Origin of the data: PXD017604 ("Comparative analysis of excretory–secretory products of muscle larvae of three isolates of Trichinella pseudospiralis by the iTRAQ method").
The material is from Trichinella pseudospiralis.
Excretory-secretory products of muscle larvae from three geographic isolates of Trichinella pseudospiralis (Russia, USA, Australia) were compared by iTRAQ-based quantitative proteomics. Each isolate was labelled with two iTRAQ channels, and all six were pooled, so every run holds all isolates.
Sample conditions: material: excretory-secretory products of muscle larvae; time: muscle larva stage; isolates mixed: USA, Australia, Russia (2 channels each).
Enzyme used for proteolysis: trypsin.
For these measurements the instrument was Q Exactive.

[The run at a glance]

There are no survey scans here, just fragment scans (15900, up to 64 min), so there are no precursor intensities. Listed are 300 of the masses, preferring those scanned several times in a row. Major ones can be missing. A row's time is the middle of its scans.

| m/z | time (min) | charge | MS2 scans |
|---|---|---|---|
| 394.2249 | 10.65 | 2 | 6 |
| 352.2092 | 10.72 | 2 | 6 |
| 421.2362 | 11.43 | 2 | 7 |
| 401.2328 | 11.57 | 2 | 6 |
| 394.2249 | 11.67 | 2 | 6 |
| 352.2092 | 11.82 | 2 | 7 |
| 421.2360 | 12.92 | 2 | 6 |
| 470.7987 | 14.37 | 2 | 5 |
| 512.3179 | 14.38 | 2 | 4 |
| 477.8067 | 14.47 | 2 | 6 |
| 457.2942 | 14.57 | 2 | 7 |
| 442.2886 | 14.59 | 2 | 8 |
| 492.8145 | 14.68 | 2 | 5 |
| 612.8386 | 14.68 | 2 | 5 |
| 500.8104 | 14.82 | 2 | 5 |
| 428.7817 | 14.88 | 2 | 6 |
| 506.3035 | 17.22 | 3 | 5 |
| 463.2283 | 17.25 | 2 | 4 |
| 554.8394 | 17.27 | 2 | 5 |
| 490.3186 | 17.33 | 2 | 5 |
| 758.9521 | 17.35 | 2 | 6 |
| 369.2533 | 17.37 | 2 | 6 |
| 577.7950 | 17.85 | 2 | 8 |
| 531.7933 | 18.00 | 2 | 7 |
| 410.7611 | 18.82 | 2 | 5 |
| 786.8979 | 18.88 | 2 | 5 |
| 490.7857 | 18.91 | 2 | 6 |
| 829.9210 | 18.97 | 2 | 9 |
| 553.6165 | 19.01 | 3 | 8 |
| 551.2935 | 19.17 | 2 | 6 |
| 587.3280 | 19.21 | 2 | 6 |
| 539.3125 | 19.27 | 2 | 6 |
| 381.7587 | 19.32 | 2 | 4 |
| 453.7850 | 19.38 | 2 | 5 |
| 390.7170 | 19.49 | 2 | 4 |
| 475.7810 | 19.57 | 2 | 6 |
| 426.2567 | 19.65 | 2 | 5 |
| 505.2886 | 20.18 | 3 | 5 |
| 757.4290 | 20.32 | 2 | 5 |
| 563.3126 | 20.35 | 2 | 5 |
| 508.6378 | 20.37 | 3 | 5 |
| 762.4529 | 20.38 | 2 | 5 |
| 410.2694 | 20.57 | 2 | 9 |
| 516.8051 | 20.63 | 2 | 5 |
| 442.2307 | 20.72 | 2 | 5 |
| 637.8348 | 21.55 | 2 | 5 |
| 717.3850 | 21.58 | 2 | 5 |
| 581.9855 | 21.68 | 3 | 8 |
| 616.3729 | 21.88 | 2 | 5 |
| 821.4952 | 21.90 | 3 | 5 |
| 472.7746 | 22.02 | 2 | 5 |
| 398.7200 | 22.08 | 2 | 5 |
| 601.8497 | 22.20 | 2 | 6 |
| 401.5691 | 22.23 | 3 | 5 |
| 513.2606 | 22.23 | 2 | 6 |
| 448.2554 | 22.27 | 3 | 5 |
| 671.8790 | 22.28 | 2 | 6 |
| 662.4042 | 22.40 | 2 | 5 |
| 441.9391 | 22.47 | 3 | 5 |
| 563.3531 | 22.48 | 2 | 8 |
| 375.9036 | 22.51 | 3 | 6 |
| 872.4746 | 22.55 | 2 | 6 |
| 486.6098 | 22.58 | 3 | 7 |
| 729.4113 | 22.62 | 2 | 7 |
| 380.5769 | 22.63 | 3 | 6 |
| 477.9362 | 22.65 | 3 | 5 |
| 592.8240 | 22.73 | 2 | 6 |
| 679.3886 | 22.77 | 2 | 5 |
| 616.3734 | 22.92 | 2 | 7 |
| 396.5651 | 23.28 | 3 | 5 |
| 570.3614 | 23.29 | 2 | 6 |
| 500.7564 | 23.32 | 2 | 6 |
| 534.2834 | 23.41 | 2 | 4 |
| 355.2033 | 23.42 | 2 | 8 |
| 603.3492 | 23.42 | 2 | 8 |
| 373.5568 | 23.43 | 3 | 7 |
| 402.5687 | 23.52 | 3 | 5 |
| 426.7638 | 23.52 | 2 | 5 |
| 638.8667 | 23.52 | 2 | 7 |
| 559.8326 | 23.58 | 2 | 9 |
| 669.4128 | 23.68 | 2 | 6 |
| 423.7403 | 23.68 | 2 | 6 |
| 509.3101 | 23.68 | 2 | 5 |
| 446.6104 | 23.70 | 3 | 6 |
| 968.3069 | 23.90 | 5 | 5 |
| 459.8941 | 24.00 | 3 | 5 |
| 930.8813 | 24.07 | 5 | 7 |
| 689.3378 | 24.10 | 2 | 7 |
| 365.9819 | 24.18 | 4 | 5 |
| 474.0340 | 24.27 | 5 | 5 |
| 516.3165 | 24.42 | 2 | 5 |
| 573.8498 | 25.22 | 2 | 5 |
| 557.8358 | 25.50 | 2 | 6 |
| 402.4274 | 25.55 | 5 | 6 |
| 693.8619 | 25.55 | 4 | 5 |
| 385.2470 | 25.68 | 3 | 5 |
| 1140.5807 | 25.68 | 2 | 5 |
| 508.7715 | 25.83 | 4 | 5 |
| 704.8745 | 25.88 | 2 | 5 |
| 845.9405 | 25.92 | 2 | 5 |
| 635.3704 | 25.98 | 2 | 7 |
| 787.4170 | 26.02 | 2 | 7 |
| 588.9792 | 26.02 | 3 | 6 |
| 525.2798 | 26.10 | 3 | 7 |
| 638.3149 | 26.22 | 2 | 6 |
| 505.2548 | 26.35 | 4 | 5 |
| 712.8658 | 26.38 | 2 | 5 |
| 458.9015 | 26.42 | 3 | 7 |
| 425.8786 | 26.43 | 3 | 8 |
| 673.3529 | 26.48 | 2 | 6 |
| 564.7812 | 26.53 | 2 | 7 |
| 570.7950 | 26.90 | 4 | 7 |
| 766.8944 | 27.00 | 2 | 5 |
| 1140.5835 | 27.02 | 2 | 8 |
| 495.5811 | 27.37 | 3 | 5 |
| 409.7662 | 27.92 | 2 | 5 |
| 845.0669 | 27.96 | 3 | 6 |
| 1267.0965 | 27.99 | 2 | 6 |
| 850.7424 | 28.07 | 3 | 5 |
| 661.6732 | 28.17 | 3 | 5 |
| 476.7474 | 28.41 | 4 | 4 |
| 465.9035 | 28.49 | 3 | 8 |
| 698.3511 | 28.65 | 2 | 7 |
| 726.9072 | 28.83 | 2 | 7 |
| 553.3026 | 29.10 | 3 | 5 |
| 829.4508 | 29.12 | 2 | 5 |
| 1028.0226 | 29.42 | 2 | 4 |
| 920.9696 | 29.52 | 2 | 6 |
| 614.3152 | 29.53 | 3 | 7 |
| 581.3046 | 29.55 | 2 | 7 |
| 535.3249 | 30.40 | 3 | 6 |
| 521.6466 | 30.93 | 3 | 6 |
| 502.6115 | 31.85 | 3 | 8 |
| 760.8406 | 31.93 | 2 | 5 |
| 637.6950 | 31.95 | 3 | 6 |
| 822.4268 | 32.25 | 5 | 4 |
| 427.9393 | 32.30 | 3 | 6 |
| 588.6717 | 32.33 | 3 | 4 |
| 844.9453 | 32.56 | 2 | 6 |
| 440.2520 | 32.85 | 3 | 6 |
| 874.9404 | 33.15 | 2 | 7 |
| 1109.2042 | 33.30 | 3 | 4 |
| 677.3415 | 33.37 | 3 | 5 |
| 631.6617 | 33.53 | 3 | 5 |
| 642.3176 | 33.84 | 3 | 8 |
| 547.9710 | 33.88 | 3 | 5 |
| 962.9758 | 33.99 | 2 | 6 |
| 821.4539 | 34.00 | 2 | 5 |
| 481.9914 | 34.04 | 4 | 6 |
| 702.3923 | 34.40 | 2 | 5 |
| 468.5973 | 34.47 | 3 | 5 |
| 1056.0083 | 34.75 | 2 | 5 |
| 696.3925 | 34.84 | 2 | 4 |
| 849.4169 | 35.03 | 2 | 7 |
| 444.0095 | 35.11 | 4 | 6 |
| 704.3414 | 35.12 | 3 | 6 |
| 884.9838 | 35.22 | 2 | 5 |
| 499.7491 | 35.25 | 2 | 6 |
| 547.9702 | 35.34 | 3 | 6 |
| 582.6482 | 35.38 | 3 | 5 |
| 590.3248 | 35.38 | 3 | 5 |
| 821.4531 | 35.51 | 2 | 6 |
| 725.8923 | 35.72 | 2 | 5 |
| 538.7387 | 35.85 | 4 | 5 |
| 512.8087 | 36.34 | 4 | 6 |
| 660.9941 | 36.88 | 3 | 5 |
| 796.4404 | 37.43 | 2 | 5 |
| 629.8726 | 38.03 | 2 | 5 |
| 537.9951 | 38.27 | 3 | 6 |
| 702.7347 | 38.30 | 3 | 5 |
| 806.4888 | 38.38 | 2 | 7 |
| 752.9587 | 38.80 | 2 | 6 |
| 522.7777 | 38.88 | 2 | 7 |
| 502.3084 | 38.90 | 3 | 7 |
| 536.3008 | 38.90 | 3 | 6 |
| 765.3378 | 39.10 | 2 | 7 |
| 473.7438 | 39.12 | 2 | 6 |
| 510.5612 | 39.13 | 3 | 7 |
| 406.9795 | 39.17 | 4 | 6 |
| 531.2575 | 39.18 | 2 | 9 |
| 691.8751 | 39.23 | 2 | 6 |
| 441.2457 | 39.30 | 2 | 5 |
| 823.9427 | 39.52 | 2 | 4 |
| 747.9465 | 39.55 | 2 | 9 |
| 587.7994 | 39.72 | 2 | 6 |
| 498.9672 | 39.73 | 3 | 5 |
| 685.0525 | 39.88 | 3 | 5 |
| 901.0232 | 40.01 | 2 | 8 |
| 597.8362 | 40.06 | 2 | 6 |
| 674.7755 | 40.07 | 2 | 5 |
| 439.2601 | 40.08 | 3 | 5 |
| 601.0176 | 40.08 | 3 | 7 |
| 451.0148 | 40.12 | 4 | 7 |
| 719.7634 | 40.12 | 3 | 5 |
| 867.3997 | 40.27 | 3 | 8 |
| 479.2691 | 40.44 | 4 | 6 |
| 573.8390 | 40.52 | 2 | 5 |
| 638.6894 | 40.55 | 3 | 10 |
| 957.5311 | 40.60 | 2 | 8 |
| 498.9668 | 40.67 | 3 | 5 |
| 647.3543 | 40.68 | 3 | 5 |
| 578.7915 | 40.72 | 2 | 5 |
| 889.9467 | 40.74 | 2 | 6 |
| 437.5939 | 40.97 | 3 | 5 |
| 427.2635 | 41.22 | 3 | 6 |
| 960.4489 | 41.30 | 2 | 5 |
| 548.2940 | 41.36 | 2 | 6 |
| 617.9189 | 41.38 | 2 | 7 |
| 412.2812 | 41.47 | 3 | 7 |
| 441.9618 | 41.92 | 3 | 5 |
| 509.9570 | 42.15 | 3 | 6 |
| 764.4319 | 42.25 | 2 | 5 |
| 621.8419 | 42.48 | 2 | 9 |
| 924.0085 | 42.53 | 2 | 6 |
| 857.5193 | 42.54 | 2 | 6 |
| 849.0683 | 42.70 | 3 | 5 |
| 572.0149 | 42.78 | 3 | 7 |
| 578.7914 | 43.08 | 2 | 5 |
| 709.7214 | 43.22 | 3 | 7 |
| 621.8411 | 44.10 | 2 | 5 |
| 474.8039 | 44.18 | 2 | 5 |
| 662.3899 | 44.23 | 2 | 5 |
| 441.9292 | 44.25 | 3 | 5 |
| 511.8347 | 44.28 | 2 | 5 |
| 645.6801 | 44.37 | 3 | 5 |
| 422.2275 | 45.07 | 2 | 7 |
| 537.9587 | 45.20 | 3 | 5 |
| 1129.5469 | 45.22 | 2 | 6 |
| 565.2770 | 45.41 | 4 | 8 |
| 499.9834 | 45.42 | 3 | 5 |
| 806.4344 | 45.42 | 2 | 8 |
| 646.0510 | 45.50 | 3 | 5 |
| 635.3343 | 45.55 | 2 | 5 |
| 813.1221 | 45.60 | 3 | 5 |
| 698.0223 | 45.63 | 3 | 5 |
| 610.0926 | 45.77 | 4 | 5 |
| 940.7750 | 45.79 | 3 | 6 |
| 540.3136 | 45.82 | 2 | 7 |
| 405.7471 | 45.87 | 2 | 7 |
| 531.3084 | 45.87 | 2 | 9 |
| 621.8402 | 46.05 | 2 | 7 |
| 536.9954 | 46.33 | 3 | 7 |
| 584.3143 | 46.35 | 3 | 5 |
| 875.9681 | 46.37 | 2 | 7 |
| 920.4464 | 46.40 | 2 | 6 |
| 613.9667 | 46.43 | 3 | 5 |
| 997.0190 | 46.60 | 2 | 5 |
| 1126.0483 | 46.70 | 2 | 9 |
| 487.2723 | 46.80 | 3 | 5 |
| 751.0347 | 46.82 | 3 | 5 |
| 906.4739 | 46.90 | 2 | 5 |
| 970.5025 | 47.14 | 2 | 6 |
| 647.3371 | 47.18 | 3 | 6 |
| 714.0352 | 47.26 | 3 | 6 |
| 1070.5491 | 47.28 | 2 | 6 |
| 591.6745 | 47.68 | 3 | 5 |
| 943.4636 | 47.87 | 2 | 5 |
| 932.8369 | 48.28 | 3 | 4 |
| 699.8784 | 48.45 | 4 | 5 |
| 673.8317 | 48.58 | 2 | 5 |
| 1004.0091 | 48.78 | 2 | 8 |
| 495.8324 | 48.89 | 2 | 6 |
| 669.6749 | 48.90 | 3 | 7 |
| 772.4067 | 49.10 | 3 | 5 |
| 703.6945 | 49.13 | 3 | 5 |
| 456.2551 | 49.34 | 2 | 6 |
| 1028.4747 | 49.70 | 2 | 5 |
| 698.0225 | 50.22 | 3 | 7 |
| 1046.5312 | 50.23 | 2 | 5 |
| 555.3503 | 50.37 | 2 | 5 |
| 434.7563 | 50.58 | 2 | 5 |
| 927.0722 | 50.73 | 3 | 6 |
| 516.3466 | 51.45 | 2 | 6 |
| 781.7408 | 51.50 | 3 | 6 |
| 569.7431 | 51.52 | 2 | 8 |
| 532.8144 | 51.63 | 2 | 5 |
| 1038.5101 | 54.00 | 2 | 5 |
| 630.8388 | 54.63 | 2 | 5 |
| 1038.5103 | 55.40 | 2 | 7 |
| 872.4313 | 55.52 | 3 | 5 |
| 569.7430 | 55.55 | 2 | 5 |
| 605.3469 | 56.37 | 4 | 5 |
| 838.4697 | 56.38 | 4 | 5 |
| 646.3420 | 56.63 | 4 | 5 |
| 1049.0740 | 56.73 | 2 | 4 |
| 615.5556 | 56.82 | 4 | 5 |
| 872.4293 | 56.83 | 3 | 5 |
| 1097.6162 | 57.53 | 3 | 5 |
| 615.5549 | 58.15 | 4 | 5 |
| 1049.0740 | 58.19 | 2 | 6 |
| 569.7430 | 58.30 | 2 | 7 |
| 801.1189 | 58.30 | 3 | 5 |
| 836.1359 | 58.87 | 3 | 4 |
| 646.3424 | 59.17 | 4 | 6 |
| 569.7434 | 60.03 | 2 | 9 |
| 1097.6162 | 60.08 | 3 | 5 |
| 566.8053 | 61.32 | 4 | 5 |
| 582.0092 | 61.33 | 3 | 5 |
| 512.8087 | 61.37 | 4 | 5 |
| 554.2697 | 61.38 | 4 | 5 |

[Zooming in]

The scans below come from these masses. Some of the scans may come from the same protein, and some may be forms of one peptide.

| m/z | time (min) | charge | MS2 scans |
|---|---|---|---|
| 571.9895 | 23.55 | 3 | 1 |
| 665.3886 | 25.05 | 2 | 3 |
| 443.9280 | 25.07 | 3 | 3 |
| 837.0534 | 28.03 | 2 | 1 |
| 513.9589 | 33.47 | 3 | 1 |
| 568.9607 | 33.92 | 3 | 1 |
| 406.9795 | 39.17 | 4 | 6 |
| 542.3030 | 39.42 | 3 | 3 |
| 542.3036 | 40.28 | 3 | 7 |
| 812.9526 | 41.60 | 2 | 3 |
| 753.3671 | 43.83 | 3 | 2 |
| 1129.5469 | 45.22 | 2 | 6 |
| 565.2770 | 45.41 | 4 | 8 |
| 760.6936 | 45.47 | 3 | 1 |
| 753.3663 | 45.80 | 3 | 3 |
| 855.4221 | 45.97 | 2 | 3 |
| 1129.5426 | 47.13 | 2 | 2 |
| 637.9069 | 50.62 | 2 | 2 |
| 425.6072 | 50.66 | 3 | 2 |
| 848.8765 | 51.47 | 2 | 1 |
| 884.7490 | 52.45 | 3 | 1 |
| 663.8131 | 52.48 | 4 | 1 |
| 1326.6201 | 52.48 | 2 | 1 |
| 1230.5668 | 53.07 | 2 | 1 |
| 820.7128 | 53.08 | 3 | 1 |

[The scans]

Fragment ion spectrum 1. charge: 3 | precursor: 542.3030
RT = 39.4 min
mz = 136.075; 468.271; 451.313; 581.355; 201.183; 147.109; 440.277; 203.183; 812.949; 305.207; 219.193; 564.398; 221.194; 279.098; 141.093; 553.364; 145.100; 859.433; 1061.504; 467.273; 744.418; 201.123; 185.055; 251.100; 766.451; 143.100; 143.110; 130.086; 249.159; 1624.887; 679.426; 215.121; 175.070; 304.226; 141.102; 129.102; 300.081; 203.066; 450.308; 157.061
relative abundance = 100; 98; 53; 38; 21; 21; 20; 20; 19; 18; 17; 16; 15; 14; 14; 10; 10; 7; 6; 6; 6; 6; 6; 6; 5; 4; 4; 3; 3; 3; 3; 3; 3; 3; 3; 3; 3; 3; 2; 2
Best candidate: (+304.21)-YIYDSDLK(+304.21) [high, 99%]
Marked peaks: 136.075 is immonium Y, 175.070 is int. DS-CO, 185.055 is int. DS-H2O, 203.066 is int. DS, 251.100 is int. YD-CO, 279.098 is int. YD, 440.277 is a1, 451.313 is y1, 468.271 is b1, 553.364 is a2, 564.398 is y2, 581.355 is b2, 679.426 is y3, 744.418 is b3, 766.451 is y4, 812.949 is prec++, 859.433 is b4, 1061.504 is b6, 1624.887 is prec

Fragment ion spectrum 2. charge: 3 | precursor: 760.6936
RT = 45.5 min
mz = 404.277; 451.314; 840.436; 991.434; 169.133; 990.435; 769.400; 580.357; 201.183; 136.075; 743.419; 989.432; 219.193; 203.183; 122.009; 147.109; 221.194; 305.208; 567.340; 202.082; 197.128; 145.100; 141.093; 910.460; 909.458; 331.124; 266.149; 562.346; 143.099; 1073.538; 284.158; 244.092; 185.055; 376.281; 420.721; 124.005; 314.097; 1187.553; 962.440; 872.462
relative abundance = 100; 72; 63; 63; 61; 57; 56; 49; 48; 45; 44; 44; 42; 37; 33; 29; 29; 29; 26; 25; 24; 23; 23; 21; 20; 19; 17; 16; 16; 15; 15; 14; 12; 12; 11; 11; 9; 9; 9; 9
Best candidate: not identified

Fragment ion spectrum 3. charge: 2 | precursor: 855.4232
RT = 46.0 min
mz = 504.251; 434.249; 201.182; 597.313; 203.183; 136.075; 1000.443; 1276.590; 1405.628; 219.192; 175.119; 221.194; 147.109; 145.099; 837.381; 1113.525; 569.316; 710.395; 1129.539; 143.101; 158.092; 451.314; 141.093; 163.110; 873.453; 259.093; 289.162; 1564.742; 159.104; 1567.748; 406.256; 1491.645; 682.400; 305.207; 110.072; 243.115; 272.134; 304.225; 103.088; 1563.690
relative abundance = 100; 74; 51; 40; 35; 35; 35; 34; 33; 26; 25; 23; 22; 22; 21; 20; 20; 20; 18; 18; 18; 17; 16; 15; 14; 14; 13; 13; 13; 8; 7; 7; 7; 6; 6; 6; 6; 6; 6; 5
Best candidate: (+304.21)-EYIYAFDSQGGR [high, 99%]
Marked peaks: 136.075 is immonium Y, 158.092 is y1-NH3, 175.119 is y1, 272.134 is y3-NH3, 289.162 is y3, 406.256 is a1, 434.249 is b1, 504.251 is y5, 569.316 is a2, 597.313 is b2, 682.400 is a3, 710.395 is b3, 837.381 is y8, 873.453 is b4, 1000.443 is y9, 1113.525 is y10, 1276.590 is y11

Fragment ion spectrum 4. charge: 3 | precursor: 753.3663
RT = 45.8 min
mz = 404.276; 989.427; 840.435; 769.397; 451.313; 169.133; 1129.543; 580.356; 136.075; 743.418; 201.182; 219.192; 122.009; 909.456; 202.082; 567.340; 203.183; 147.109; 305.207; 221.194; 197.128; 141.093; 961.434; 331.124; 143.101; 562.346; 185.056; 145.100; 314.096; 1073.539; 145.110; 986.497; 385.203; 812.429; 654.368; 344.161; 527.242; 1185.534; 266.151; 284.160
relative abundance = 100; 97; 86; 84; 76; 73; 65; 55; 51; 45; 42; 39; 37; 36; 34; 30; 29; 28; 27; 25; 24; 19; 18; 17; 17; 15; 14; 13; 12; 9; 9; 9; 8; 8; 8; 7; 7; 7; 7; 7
Best candidate: (+304.21)-VYSDAC(+45.99)PVSNEYEK(+304.21) [high, 99%]
Marked peaks: 136.075 is immonium Y, 169.133 is int. PV-CO, 197.128 is int. PV, 202.082 is int. SN, 284.160 is int. PVS, 305.207 is cleaved tag, 331.124 is int. SNE, 404.276 is b1, 451.313 is y1, 527.242 is int. PVSNE, 562.346 is y2-H2O, 567.340 is b2, 580.356 is y2, 654.368 is b3, 743.418 is y3, 769.397 is b4, 840.435 is b5, 961.434 is a6, 986.497 is y5, 989.427 is b6, 1073.539 is y6, 1129.543 is prec++, 1185.534 is b8

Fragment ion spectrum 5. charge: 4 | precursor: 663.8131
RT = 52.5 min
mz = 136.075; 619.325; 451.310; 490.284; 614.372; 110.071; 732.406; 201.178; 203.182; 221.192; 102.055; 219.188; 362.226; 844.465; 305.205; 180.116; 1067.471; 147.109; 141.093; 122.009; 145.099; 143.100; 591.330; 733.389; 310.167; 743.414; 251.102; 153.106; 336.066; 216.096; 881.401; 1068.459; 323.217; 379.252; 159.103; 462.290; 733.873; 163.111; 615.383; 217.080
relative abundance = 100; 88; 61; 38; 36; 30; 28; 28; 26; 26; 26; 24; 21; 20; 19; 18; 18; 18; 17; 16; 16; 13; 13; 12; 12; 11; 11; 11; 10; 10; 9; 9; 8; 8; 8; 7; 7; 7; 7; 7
Best candidate: (+304.21)-GQELC(+45.99)ADYSENTFTEYK(+304.21) [high, 99%]
Marked peaks: 102.055 is immonium E, 136.075 is immonium Y, 216.096 is int. NT, 217.080 is int. SE, 305.205 is cleaved tag, 362.226 is b1, 451.310 is y1, 462.290 is a2, 490.284 is b2, 591.330 is a3, 614.372 is y2, 619.325 is b3, 732.406 is b4, 743.414 is y3, 844.465 is y4, 881.401 is b5, 1067.471 is b7

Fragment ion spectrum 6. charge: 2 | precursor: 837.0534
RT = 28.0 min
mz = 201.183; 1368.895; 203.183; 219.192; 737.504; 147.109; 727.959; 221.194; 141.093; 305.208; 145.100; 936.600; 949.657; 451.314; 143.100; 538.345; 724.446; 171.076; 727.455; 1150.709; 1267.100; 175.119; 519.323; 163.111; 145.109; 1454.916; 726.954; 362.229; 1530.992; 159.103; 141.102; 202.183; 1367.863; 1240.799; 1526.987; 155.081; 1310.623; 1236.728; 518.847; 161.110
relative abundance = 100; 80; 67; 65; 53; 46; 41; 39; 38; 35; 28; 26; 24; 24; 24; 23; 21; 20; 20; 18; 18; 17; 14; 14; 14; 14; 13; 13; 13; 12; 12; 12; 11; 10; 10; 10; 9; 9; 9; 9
Best candidate: (+304.21)-K(+304.21)VISVSK(+304.21) [medium, 80%]; else something unlisted [very low, 20%]
Marked peaks: 305.208 is cleaved tag, 451.314 is y1, 518.847 is b4++, 538.345 is y2, 724.446 is y4, 737.504 is b1, 936.600 is y6, 949.657 is b3

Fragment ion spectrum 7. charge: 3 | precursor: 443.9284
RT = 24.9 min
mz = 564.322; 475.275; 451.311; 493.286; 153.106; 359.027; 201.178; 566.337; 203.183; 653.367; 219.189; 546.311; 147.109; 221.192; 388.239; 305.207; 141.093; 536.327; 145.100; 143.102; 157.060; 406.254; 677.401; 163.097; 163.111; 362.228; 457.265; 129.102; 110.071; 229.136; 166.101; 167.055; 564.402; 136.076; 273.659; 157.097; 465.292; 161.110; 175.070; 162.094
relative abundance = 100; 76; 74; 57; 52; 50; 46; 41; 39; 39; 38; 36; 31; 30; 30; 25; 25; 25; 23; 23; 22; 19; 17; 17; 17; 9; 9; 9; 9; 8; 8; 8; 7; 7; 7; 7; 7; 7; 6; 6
Best candidate: (+304.21)-TSALSDK(+304.21) [high, 99%]
Marked peaks: 305.207 is cleaved tag, 406.254 is b1, 451.311 is y1, 465.292 is a2, 475.275 is b2-H2O, 493.286 is b2, 536.327 is a3, 546.311 is b3-H2O, 564.322 is b3, 566.337 is y2, 653.367 is y3, 677.401 is b4

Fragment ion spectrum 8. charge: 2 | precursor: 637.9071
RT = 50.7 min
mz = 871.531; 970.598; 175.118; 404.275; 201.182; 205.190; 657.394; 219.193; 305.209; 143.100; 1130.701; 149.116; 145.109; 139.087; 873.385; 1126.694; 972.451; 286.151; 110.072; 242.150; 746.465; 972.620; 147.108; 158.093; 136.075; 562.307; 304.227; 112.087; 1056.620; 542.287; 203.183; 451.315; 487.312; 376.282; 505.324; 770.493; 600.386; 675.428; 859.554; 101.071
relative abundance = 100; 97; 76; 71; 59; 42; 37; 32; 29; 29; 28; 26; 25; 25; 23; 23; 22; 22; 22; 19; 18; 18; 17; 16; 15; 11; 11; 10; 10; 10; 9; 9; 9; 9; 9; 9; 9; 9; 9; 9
Best candidate: (+304.21)-VTLGAILQR [medium, 75%]; else something unlisted [very low, 25%]
Marked peaks: 101.071 is immonium Q, 112.087 is immonium R-NH3, 158.093 is y1-NH3, 175.118 is y1, 242.150 is int. LGA, 286.151 is y2-NH3, 305.209 is cleaved tag, 376.282 is a1, 404.275 is b1, 487.312 is b2-H2O, 505.324 is b2, 600.386 is y5, 657.394 is y6, 675.428 is b4, 746.465 is b5, 770.493 is y7, 859.554 is b6, 871.531 is y8, 972.620 is b7

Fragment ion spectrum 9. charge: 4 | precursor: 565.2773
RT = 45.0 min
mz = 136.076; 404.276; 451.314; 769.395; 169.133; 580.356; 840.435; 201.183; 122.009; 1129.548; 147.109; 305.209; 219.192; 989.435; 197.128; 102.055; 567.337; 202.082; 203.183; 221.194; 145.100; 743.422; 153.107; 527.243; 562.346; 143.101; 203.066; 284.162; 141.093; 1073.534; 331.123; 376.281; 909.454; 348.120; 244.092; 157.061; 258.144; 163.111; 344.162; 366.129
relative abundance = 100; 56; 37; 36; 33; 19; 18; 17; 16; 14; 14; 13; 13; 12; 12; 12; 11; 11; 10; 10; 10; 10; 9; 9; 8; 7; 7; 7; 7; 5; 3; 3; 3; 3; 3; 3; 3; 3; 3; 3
Same neutral mass as scan 4, at another charge. The peaks in common include that scan's b2, b4, b5, b6, y1, y2, y3 and y6.
Best candidate: (+304.21)-VYSDAC(+45.99)PVSNEYEK(+304.21) [high, 99%]
Marked peaks: 102.055 is immonium E, 136.076 is immonium Y, 169.133 is int. PV-CO, 197.128 is int. PV, 202.082 is int. SN, 203.066 is int. SD, 244.092 is int. NE, 305.209 is cleaved tag, 331.123 is int. SNE, 366.129 is int. YSD, 376.281 is a1, 404.276 is b1, 451.314 is y1, 527.243 is int. PVSNE, 562.346 is y2-H2O, 567.337 is b2, 580.356 is y2, 743.422 is y3, 769.395 is b4, 840.435 is b5, 989.435 is b6, 1073.534 is y6, 1129.548 is prec++

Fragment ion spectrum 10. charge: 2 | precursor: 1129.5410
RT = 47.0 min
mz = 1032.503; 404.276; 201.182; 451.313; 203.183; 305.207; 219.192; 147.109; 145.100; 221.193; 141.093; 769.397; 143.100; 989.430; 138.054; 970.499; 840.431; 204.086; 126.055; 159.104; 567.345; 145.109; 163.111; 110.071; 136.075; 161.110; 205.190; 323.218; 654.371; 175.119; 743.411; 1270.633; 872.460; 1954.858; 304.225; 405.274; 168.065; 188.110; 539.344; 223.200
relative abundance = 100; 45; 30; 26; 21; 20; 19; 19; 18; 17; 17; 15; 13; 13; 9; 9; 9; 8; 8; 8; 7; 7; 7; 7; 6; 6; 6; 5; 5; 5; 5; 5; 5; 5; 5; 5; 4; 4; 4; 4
Same neutral mass as scan 4, in a different charge state. Recurring here: that scan's b1, b2, b3, b4, b5, b6, y1 and y3.
Best candidate: (+304.21)-VYSDAC(+45.99)PVSNEYEK(+304.21) [high, 99%]
Marked peaks: 136.075 is immonium Y, 404.276 is b1, 451.313 is y1, 539.344 is a2, 567.345 is b2, 654.371 is b3, 743.411 is y3, 769.397 is b4, 840.431 is b5, 872.460 is y4, 989.430 is b6

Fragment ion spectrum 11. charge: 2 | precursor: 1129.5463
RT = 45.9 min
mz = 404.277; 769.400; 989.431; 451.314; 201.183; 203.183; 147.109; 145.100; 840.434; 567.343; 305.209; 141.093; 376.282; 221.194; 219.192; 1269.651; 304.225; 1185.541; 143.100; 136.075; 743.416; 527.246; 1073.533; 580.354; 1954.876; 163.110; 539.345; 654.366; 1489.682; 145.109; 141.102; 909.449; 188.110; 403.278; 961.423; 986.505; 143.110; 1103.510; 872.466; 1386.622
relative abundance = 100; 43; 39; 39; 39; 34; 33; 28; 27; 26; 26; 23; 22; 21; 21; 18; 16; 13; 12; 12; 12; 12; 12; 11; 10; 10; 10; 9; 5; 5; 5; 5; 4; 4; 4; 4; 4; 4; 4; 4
The same neutral mass as scan 4, in a different charge state and at about the same time. Shared peaks include scan 4's b5, b6, b8, y1, y2, y3, y5 and y6.
Best candidate: (+304.21)-VYSDAC(+45.99)PVSNEYEK(+304.21) [high, 99%]
Marked peaks: 136.075 is immonium Y, 305.209 is cleaved tag, 376.282 is a1, 404.277 is b1, 451.314 is y1, 539.345 is a2, 567.343 is b2, 580.354 is y2, 654.366 is b3, 743.416 is y3, 769.400 is b4, 840.434 is b5, 872.466 is y4, 986.505 is y5, 989.431 is b6, 1073.533 is y6, 1185.541 is b8, 1269.651 is y8, 1386.622 is b10, 1489.682 is y10

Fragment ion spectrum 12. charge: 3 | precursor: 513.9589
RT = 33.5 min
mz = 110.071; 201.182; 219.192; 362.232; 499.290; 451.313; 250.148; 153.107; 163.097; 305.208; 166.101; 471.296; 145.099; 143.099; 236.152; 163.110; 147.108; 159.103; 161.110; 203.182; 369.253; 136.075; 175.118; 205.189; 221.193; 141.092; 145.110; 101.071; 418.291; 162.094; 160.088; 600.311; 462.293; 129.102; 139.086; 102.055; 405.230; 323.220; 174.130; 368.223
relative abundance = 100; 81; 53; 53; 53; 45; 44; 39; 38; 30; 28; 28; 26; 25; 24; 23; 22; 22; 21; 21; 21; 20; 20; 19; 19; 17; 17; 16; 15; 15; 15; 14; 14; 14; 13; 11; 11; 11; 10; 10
Best candidate: (+304.21)-GHIQSLC(+45.99)K(+304.21) [low, 40%]; else something unlisted [low, 60%]
Marked peaks: 101.071 is immonium Q, 110.071 is immonium H, 250.148 is b2++, 305.208 is cleaved tag, 362.232 is b1, 405.230 is b5-H2O++, 451.313 is y1, 471.296 is a2, 499.290 is b2, 600.311 is y2

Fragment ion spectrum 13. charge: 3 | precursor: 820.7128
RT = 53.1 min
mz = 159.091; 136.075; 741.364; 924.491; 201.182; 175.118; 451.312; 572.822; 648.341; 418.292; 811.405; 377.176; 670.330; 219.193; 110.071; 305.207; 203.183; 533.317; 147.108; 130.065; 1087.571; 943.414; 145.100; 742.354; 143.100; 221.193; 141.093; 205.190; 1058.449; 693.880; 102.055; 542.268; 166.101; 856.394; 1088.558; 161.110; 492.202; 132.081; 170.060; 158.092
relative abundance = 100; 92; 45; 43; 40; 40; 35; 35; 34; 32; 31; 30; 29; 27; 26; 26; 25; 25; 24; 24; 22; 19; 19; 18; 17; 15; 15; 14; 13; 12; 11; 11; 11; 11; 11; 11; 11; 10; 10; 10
Best candidate: (+304.21)-LN(+0.98)DYLYWEDSN(+0.98)AGAGFYR [high, 99%]
Marked peaks: 102.055 is immonium E, 136.075 is immonium Y, 158.092 is y1-NH3, 159.091 is immonium W, 175.118 is y1, 418.292 is b1, 533.317 is b2, 542.268 is y4, 648.341 is b3, 670.330 is y6, 741.364 is y7, 811.405 is b4, 856.394 is y8, 924.491 is b5, 943.414 is y9, 1058.449 is y10, 1087.571 is b6

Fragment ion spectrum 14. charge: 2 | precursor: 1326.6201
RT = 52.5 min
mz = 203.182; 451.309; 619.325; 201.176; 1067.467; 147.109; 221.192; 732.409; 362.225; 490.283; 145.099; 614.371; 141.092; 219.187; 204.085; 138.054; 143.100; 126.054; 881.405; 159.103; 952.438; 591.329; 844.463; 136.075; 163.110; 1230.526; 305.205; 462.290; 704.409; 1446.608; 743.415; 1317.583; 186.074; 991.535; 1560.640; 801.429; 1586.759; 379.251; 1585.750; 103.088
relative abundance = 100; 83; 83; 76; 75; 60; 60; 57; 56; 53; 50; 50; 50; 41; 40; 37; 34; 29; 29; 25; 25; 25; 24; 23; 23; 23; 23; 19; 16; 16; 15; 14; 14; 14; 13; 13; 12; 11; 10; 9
Same neutral mass as scan 5, in a different charge state and at about the same time. Shared peaks include scan 5's b3, b4, b5, b7, y1, y2, y3 and y4.
Best candidate: (+304.21)-GQELC(+45.99)ADYSENTFTEYK(+304.21) [high, 99%]
Marked peaks: 136.075 is immonium Y, 362.225 is b1, 451.309 is y1, 462.290 is a2, 490.283 is b2, 591.329 is a3, 614.371 is y2, 619.325 is b3, 732.409 is b4, 743.415 is y3, 844.463 is y4, 881.405 is b5, 952.438 is b6, 991.535 is y5, 1067.467 is b7, 1230.526 is b8, 1317.583 is b9, 1446.608 is b10, 1560.640 is b11, 1585.750 is y10, 1586.759 is y10 iso1

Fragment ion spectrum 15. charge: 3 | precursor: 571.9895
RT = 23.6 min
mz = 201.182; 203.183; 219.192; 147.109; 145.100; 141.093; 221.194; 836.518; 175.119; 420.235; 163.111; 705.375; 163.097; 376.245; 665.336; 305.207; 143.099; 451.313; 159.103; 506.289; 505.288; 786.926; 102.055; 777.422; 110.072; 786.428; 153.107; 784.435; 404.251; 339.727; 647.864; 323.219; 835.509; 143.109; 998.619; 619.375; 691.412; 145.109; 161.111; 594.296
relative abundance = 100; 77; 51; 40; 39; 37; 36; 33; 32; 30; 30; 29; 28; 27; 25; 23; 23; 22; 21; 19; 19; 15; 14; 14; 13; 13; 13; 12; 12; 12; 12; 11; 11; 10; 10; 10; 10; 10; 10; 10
Best candidate: (+304.21)-DSSALEEAK(+304.21)R [medium, 80%]; else something unlisted [very low, 20%]
Marked peaks: 102.055 is immonium E, 175.119 is y1, 339.727 is y3++, 404.251 is y4++, 420.235 is b1, 594.296 is b3, 647.864 is y9++, 665.336 is b4

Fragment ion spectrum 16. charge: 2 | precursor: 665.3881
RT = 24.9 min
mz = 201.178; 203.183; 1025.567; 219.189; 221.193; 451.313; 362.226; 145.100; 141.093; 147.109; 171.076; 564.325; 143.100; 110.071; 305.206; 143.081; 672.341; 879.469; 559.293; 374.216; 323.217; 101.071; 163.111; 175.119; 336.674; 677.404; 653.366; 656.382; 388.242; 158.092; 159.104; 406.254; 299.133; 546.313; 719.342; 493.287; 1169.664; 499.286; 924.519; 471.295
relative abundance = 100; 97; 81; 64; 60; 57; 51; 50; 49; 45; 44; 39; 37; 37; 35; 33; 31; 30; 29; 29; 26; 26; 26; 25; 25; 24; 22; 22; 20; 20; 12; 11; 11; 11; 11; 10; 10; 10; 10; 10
Same neutral mass as scan 7, in a different charge state and at about the same time. Shared peaks include scan 7's b1, b2, b3, b4, y1 and y3.
Best candidate: (+304.21)-TSALSDK(+304.21) [fairly high, 90%]
Marked peaks: 305.206 is cleaved tag, 406.254 is b1, 451.313 is y1, 493.287 is b2, 546.313 is b3-H2O, 564.325 is b3, 653.366 is y3, 656.382 is prec-H2O++, 677.404 is b4, 879.469 is b6, 924.519 is y6

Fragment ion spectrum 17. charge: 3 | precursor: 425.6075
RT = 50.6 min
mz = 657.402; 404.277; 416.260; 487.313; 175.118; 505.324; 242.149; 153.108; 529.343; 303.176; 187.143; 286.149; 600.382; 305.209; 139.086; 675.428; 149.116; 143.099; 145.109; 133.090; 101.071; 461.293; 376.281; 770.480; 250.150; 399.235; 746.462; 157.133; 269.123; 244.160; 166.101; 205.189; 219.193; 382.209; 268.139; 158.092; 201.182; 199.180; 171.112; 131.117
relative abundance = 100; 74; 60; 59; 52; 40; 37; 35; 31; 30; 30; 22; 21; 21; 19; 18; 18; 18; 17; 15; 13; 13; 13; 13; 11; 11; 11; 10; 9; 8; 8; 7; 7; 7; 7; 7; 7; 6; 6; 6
Best candidate: (+304.21)-VTLGAILQR [medium, 75%]; else something unlisted [very low, 25%]
Marked peaks: 101.071 is immonium Q, 158.092 is y1-NH3, 171.112 is int. LG, 175.118 is y1, 242.149 is int. LQ, 286.149 is y2-NH3, 303.176 is y2, 305.209 is cleaved tag, 376.281 is a1, 399.235 is y3-NH3, 404.277 is b1, 416.260 is y3, 487.313 is b2-H2O, 505.324 is b2, 529.343 is y4, 600.382 is y5, 657.402 is y6, 675.428 is b4, 746.462 is b5, 770.480 is y7

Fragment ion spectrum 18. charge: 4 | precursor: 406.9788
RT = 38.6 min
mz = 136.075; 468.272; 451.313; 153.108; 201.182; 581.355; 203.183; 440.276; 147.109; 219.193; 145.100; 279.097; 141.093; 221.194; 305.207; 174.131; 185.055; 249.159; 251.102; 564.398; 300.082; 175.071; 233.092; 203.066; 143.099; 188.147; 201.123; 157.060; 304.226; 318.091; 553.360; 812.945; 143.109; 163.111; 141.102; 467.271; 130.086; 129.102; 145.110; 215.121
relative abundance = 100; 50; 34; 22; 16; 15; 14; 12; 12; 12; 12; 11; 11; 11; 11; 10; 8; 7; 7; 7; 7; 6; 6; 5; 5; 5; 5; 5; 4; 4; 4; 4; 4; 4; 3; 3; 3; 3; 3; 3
Same neutral mass as scan 1, at another charge. Recurring here: scan 1's b1, b2, y1 and y2.
Best candidate: (+304.21)-YIYDSDLK(+304.21) [fairly high, 95%]
Marked peaks: 136.075 is immonium Y, 175.071 is int. DS-CO, 185.055 is int. DS-H2O, 203.066 is int. DS, 251.102 is int. YD-CO, 279.097 is int. YD, 300.082 is int. DSD-H2O, 318.091 is int. DSD, 440.276 is a1, 451.313 is y1, 468.272 is b1, 553.360 is a2, 564.398 is y2, 581.355 is b2

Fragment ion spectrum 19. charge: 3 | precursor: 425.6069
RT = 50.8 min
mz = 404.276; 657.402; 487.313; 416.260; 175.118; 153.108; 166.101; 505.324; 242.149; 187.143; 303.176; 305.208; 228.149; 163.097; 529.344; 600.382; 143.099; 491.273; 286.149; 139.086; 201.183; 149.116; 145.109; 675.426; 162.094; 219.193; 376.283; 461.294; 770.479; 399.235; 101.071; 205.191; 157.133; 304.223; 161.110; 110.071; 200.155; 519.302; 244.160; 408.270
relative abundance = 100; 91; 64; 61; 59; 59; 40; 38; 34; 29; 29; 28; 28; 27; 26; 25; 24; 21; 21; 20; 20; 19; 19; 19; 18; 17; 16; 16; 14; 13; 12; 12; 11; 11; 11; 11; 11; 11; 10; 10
Best candidate: (+304.21)-VTLGAILQR [medium, 75%]; else something unlisted [very low, 25%]
Marked peaks: 101.071 is immonium Q, 175.118 is y1, 242.149 is int. LQ, 286.149 is y2-NH3, 303.176 is y2, 376.283 is a1, 399.235 is y3-NH3, 404.276 is b1, 416.260 is y3, 487.313 is b2-H2O, 505.324 is b2, 529.344 is y4, 600.382 is y5, 657.402 is y6, 675.426 is b4, 770.479 is y7

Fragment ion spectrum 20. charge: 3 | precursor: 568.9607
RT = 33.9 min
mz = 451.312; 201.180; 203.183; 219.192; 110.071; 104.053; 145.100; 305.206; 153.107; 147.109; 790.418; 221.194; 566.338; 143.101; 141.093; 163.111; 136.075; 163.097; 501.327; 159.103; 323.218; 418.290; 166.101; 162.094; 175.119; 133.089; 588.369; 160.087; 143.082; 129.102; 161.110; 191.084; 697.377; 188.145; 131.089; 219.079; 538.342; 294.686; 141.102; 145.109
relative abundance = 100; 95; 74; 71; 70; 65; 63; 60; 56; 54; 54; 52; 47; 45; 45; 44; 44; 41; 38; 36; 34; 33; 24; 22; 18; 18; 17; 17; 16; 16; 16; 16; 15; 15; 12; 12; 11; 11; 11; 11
Best candidate: (+304.21)-PVSSDMSMDK(+304.21) [high, 99%]
Marked peaks: 104.053 is immonium M, 305.206 is cleaved tag, 451.312 is y1, 501.327 is b2, 566.338 is y2, 697.377 is y3, 790.418 is b5

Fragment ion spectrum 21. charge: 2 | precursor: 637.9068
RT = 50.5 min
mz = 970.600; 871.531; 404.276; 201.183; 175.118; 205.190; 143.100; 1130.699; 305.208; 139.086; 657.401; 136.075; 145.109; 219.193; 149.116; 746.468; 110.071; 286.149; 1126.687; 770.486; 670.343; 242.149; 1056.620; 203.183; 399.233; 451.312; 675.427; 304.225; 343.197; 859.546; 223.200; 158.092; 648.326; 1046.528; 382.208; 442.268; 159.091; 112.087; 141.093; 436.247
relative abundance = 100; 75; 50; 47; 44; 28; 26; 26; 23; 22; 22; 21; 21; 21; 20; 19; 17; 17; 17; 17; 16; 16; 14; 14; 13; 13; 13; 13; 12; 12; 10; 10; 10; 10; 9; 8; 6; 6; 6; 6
Best candidate: (+304.21)-VTLGAILQR [medium, 75%]; else something unlisted [very low, 25%]
Marked peaks: 112.087 is immonium R-NH3, 158.092 is y1-NH3, 175.118 is y1, 242.149 is int. LGA, 286.149 is y2-NH3, 305.208 is cleaved tag, 343.197 is int. TLGA, 399.233 is y3-NH3, 404.276 is b1, 657.401 is y6, 675.427 is b4, 746.468 is b5, 770.486 is y7, 859.546 is b6, 871.531 is y8

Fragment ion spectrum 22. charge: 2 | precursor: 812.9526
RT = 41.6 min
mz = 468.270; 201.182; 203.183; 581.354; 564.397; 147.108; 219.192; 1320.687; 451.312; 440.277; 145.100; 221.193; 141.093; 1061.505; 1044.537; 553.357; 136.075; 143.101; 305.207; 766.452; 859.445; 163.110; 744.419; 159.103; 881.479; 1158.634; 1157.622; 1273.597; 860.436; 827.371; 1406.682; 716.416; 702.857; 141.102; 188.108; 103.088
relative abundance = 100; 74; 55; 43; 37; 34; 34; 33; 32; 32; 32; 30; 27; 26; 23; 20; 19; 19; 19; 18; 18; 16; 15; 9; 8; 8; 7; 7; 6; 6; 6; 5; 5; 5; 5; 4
Same neutral mass as scan 1, in a different charge state, but 2 min later. Recurring here: that scan's b1, b2, b3, b4, b6, y1, y2 and y4.
Best candidate: (+304.21)-YIYDSDLK(+304.21) [high, 99%]
Marked peaks: 136.075 is immonium Y, 305.207 is cleaved tag, 440.277 is a1, 451.312 is y1, 468.270 is b1, 553.357 is a2, 564.397 is y2, 581.354 is b2, 716.416 is a3, 744.419 is b3, 766.452 is y4, 859.445 is b4, 881.479 is y5, 1044.537 is y6, 1061.505 is b6, 1157.622 is y7, 1158.634 is y7 iso1

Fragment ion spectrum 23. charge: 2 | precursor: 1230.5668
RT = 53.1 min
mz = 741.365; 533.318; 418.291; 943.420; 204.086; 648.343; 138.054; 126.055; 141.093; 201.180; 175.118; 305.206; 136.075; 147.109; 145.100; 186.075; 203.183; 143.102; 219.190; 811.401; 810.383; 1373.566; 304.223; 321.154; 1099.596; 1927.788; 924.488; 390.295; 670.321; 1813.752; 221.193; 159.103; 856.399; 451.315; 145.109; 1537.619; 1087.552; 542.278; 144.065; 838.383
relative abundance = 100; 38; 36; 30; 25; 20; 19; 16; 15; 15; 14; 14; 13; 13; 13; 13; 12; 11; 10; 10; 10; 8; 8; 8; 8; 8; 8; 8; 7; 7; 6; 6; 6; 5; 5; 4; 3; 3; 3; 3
The same neutral mass as scan 13, at another charge and at about the same time. Shared peaks include that scan's b5, b6, y1, y4, y6, y7, y8 and y9.
Best candidate: (+304.21)-LN(+0.98)DYLYWEDSN(+0.98)AGAGFYR [high, 99%]
Marked peaks: 136.075 is immonium Y, 175.118 is y1, 321.154 is y2-NH3, 390.295 is a1, 418.291 is b1, 533.318 is b2, 542.278 is y4, 648.343 is b3, 670.321 is y6, 741.365 is y7, 811.401 is b4, 856.399 is y8, 924.488 is b5, 943.420 is y9, 1087.552 is b6, 1373.566 is y12, 1927.788 is y16

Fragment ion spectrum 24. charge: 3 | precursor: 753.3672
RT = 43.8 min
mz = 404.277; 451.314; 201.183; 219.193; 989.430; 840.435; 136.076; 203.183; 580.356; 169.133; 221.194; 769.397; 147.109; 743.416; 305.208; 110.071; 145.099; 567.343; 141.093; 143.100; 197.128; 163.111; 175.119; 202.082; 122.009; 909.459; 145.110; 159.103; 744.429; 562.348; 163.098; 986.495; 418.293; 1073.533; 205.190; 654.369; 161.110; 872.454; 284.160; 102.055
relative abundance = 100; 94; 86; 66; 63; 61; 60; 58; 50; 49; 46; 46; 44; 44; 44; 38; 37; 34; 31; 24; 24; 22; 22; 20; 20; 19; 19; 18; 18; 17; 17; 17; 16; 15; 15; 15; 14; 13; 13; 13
The same neutral mass as scan 9, at another charge. Recurring here: that scan's b2, b4, b5, b6, y1, y2, y3 and y6.
Best candidate: (+304.21)-VYSDAC(+45.99)PVSNEYEK(+304.21) [high, 99%]
Marked peaks: 102.055 is immonium E, 136.076 is immonium Y, 169.133 is int. PV-CO, 197.128 is int. PV, 202.082 is int. SN, 284.160 is int. PVS, 305.208 is cleaved tag, 404.277 is b1, 451.314 is y1, 562.348 is y2-H2O, 567.343 is b2, 580.356 is y2, 654.369 is b3, 743.416 is y3, 769.397 is b4, 840.435 is b5, 872.454 is y4, 986.495 is y5, 989.430 is b6, 1073.533 is y6

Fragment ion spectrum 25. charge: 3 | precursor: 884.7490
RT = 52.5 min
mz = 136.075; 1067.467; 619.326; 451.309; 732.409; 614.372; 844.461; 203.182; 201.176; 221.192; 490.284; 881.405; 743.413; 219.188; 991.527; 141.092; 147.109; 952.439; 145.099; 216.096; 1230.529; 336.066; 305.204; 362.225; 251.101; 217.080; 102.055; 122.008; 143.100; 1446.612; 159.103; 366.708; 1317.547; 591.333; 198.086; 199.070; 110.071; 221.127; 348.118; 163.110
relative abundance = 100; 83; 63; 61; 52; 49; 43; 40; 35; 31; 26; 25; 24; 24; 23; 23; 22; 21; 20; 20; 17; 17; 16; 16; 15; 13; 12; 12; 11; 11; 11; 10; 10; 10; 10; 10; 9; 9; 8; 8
The same neutral mass as scan 14, in a different charge state and at about the same time. The peaks in common include that scan's b6, b7, b8, y1, y2, y3, y4 and y5.
Best candidate: (+304.21)-GQELC(+45.99)ADYSENTFTEYK(+304.21) [high, 99%]
Marked peaks: 102.055 is immonium E, 136.075 is immonium Y, 198.086 is int. NT-H2O, 199.070 is int. SE-H2O, 216.096 is int. NT, 217.080 is int. SE, 251.101 is int. YS, 336.066 is int. C(+45.99)AD, 362.225 is b1, 451.309 is y1, 490.284 is b2, 591.333 is a3, 614.372 is y2, 619.326 is b3, 732.409 is b4, 743.413 is y3, 844.461 is y4, 881.405 is b5, 952.439 is b6, 991.527 is y5, 1067.467 is b7, 1230.529 is b8, 1317.547 is b9

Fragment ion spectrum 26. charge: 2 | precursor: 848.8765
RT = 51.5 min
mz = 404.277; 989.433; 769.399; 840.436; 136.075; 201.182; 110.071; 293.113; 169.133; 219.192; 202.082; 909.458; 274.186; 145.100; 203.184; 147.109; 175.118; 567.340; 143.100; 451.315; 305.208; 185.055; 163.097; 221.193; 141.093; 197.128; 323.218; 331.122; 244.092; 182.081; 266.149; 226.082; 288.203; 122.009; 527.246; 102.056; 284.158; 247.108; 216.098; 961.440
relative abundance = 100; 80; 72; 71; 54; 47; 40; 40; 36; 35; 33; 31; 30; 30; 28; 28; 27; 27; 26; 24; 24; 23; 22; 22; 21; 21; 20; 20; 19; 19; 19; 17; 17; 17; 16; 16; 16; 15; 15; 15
Relative to scan 10, this peptide measures about 561.33 Da lighter. The peaks in common include that scan's b1, b2, b4, b5 and b6. Shifted by that mass: scan 10's y3 to 182.081 (y1 here).
Best candidate: (+304.21)-VYSDAC(+45.99)PVSNEY [high, 99%]
Marked peaks: 102.056 is immonium E, 136.075 is immonium Y, 182.081 is y1, 266.149 is int. PVS-H2O, 284.158 is int. PVS, 293.113 is y2-H2O, 331.122 is int. SNE, 404.277 is b1, 527.246 is int. PVSNE, 567.340 is b2, 769.399 is b4, 840.436 is b5, 961.440 is a6, 989.433 is b6

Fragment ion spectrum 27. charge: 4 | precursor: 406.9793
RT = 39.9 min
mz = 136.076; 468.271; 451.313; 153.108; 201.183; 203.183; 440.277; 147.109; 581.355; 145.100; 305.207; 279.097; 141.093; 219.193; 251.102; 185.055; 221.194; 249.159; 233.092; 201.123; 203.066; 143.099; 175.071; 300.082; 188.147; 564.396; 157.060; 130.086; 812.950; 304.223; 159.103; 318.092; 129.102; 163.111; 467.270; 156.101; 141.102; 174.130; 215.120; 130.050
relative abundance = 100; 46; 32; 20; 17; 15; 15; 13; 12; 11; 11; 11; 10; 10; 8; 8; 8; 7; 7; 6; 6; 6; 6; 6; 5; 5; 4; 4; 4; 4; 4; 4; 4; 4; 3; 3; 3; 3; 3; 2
Same neutral mass as scan 1, in a different charge state and at about the same time. Shared peaks include scan 1's b1, b2, y1 and y2.
Best candidate: (+304.21)-YIYDSDLK(+304.21) [fairly high, 95%]
Marked peaks: 136.076 is immonium Y, 175.071 is int. DS-CO, 185.055 is int. DS-H2O, 203.066 is int. DS, 251.102 is int. YD-CO, 279.097 is int. YD, 300.082 is int. DSD-H2O, 318.092 is int. DSD, 440.277 is a1, 451.313 is y1, 468.271 is b1, 564.396 is y2, 581.355 is b2, 812.950 is prec++

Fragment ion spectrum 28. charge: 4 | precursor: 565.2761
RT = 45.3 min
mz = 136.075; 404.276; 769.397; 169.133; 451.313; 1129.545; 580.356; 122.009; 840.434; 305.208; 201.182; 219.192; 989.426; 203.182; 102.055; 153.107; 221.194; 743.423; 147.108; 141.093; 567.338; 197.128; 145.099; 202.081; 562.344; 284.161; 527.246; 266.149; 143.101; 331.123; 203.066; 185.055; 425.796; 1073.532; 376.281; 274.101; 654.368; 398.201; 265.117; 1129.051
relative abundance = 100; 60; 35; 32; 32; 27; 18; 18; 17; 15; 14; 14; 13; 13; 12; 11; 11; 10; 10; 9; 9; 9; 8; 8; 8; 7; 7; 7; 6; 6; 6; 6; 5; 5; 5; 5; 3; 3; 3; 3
Same neutral mass as scan 4, at another charge and at about the same time. Recurring here: that scan's b3, b4, b5, b6, y1, y2, y3 and y6.
Best candidate: (+304.21)-VYSDAC(+45.99)PVSNEYEK(+304.21) [high, 99%]
Marked peaks: 102.055 is immonium E, 136.075 is immonium Y, 169.133 is int. PV-CO, 185.055 is int. SD-H2O, 197.128 is int. PV, 202.081 is int. SN, 203.066 is int. SD, 274.101 is int. SDA, 305.208 is cleaved tag, 331.123 is int. SNE, 376.281 is a1, 398.201 is int. PVSN, 404.276 is b1, 451.313 is y1, 562.344 is y2-H2O, 567.338 is b2, 580.356 is y2, 654.368 is b3, 743.423 is y3, 769.397 is b4, 840.434 is b5, 989.426 is b6, 1073.532 is y6, 1129.545 is prec++

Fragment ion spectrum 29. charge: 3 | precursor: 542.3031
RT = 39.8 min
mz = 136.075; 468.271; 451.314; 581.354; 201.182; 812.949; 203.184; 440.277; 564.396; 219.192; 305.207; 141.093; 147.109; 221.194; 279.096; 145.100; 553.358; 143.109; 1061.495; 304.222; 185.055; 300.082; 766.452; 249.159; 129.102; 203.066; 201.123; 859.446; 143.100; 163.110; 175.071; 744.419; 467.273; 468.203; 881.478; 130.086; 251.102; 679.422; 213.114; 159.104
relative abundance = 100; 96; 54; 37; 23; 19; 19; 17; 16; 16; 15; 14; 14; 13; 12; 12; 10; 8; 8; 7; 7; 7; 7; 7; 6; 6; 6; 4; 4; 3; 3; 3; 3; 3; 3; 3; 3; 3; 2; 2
Same precursor as scan 1 and at about the same time. The peaks in common include that scan's b2, b3, b4, b6, y1, y2, y3 and y4.
Best candidate: (+304.21)-YIYDSDLK(+304.21) [high, 99%]
Marked peaks: 136.075 is immonium Y, 175.071 is int. DS-CO, 185.055 is int. DS-H2O, 203.066 is int. DS, 251.102 is int. YD-CO, 279.096 is int. YD, 305.207 is cleaved tag, 440.277 is a1, 451.314 is y1, 468.271 is b1, 553.358 is a2, 564.396 is y2, 581.354 is b2, 679.422 is y3, 744.419 is b3, 766.452 is y4, 812.949 is prec++, 859.446 is b4, 881.478 is y5, 1061.495 is b6

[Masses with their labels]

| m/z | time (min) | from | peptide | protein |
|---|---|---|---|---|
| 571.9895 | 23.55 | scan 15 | (+304.21)-DSSALEEAK(+304.21)R (uncertain) | a variant or close relative of BAR domain-containing protein (A0A0V0XQR3), if the peptide is right |
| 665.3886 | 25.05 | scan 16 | (+304.21)-TSALSDK(+304.21) | GC of Bos taurus, a contaminant |
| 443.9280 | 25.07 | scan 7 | (+304.21)-TSALSDK(+304.21) | GC of Bos taurus, a contaminant |
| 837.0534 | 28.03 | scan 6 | (+304.21)-K(+304.21)VISVSK(+304.21) (uncertain) | BAR domain-containing protein (A0A0V0XQR3), if the peptide is right |
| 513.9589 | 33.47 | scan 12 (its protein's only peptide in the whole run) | (+304.21)-GHIQSLC(+45.99)K(+304.21) (only a guess) | ssb-a, if the peptide is right (rests on one peptide) |
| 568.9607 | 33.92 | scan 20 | (+304.21)-PVSSDMSMDK(+304.21) | BAR domain-containing protein (A0A0V0XQR3) |
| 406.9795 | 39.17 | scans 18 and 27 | (+304.21)-YIYDSDLK(+304.21) | a variant or close relative of BAR domain-containing protein (A0A0V0XQR3) |
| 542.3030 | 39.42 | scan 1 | (+304.21)-YIYDSDLK(+304.21) | a variant or close relative of BAR domain-containing protein (A0A0V0XQR3) |
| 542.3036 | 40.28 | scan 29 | (+304.21)-YIYDSDLK(+304.21) | a variant or close relative of BAR domain-containing protein (A0A0V0XQR3) |
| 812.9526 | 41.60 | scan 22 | (+304.21)-YIYDSDLK(+304.21) | a variant or close relative of BAR domain-containing protein (A0A0V0XQR3) |
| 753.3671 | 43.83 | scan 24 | (+304.21)-VYSDAC(+45.99)PVSNEYEK(+304.21) | BAR domain-containing protein (A0A0V0XQR3) |
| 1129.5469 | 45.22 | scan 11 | (+304.21)-VYSDAC(+45.99)PVSNEYEK(+304.21) | BAR domain-containing protein (A0A0V0XQR3) |
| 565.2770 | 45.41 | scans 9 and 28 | (+304.21)-VYSDAC(+45.99)PVSNEYEK(+304.21) | BAR domain-containing protein (A0A0V0XQR3) |
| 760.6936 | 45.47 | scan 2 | not assigned | - |
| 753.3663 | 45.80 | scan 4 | (+304.21)-VYSDAC(+45.99)PVSNEYEK(+304.21) | BAR domain-containing protein (A0A0V0XQR3) |
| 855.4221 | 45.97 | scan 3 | (+304.21)-EYIYAFDSQGGR | BAR domain-containing protein (A0A0V0XQR3) |
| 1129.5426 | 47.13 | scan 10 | (+304.21)-VYSDAC(+45.99)PVSNEYEK(+304.21) | BAR domain-containing protein (A0A0V0XQR3) |
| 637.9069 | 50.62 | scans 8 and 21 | (+304.21)-VTLGAILQR (uncertain) | - |
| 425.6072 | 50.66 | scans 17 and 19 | (+304.21)-VTLGAILQR (uncertain) | - |
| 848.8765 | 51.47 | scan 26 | (+304.21)-VYSDAC(+45.99)PVSNEY | BAR domain-containing protein (A0A0V0XQR3) |
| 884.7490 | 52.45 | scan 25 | (+304.21)-GQELC(+45.99)ADYSENTFTEYK(+304.21) | GC of Bos taurus, a contaminant |
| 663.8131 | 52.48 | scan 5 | (+304.21)-GQELC(+45.99)ADYSENTFTEYK(+304.21) | GC of Bos taurus, a contaminant |
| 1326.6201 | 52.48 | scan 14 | (+304.21)-GQELC(+45.99)ADYSENTFTEYK(+304.21) | GC of Bos taurus, a contaminant |
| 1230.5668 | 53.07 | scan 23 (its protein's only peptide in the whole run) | (+304.21)-LN(+0.98)DYLYWEDSN(+0.98)AGAGFYR | Peptidase S1 domain-containing protein (A0A0V1K355) (rests on one peptide) |
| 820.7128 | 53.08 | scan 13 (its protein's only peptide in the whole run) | (+304.21)-LN(+0.98)DYLYWEDSN(+0.98)AGAGFYR | Peptidase S1 domain-containing protein (A0A0V1K355) (rests on one peptide) |

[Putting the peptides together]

- Scans 1, 3, 4, 9, 10, 11, 18, 20, 22, 24, 26, 27, 28 and 29: 5 peptides of BAR domain-containing protein (T4E_8751, A0A0V0XQR3) or of its close relatives. Scans 6 and 15 may belong here too.
- Scans 5, 7, 14, 16 and 25: 2 peptides of Vitamin D-binding protein (GC, Q3MHN5, Bos taurus), a common contaminant. These scans cover residues 88-94 and 402-418 of its 474 residues.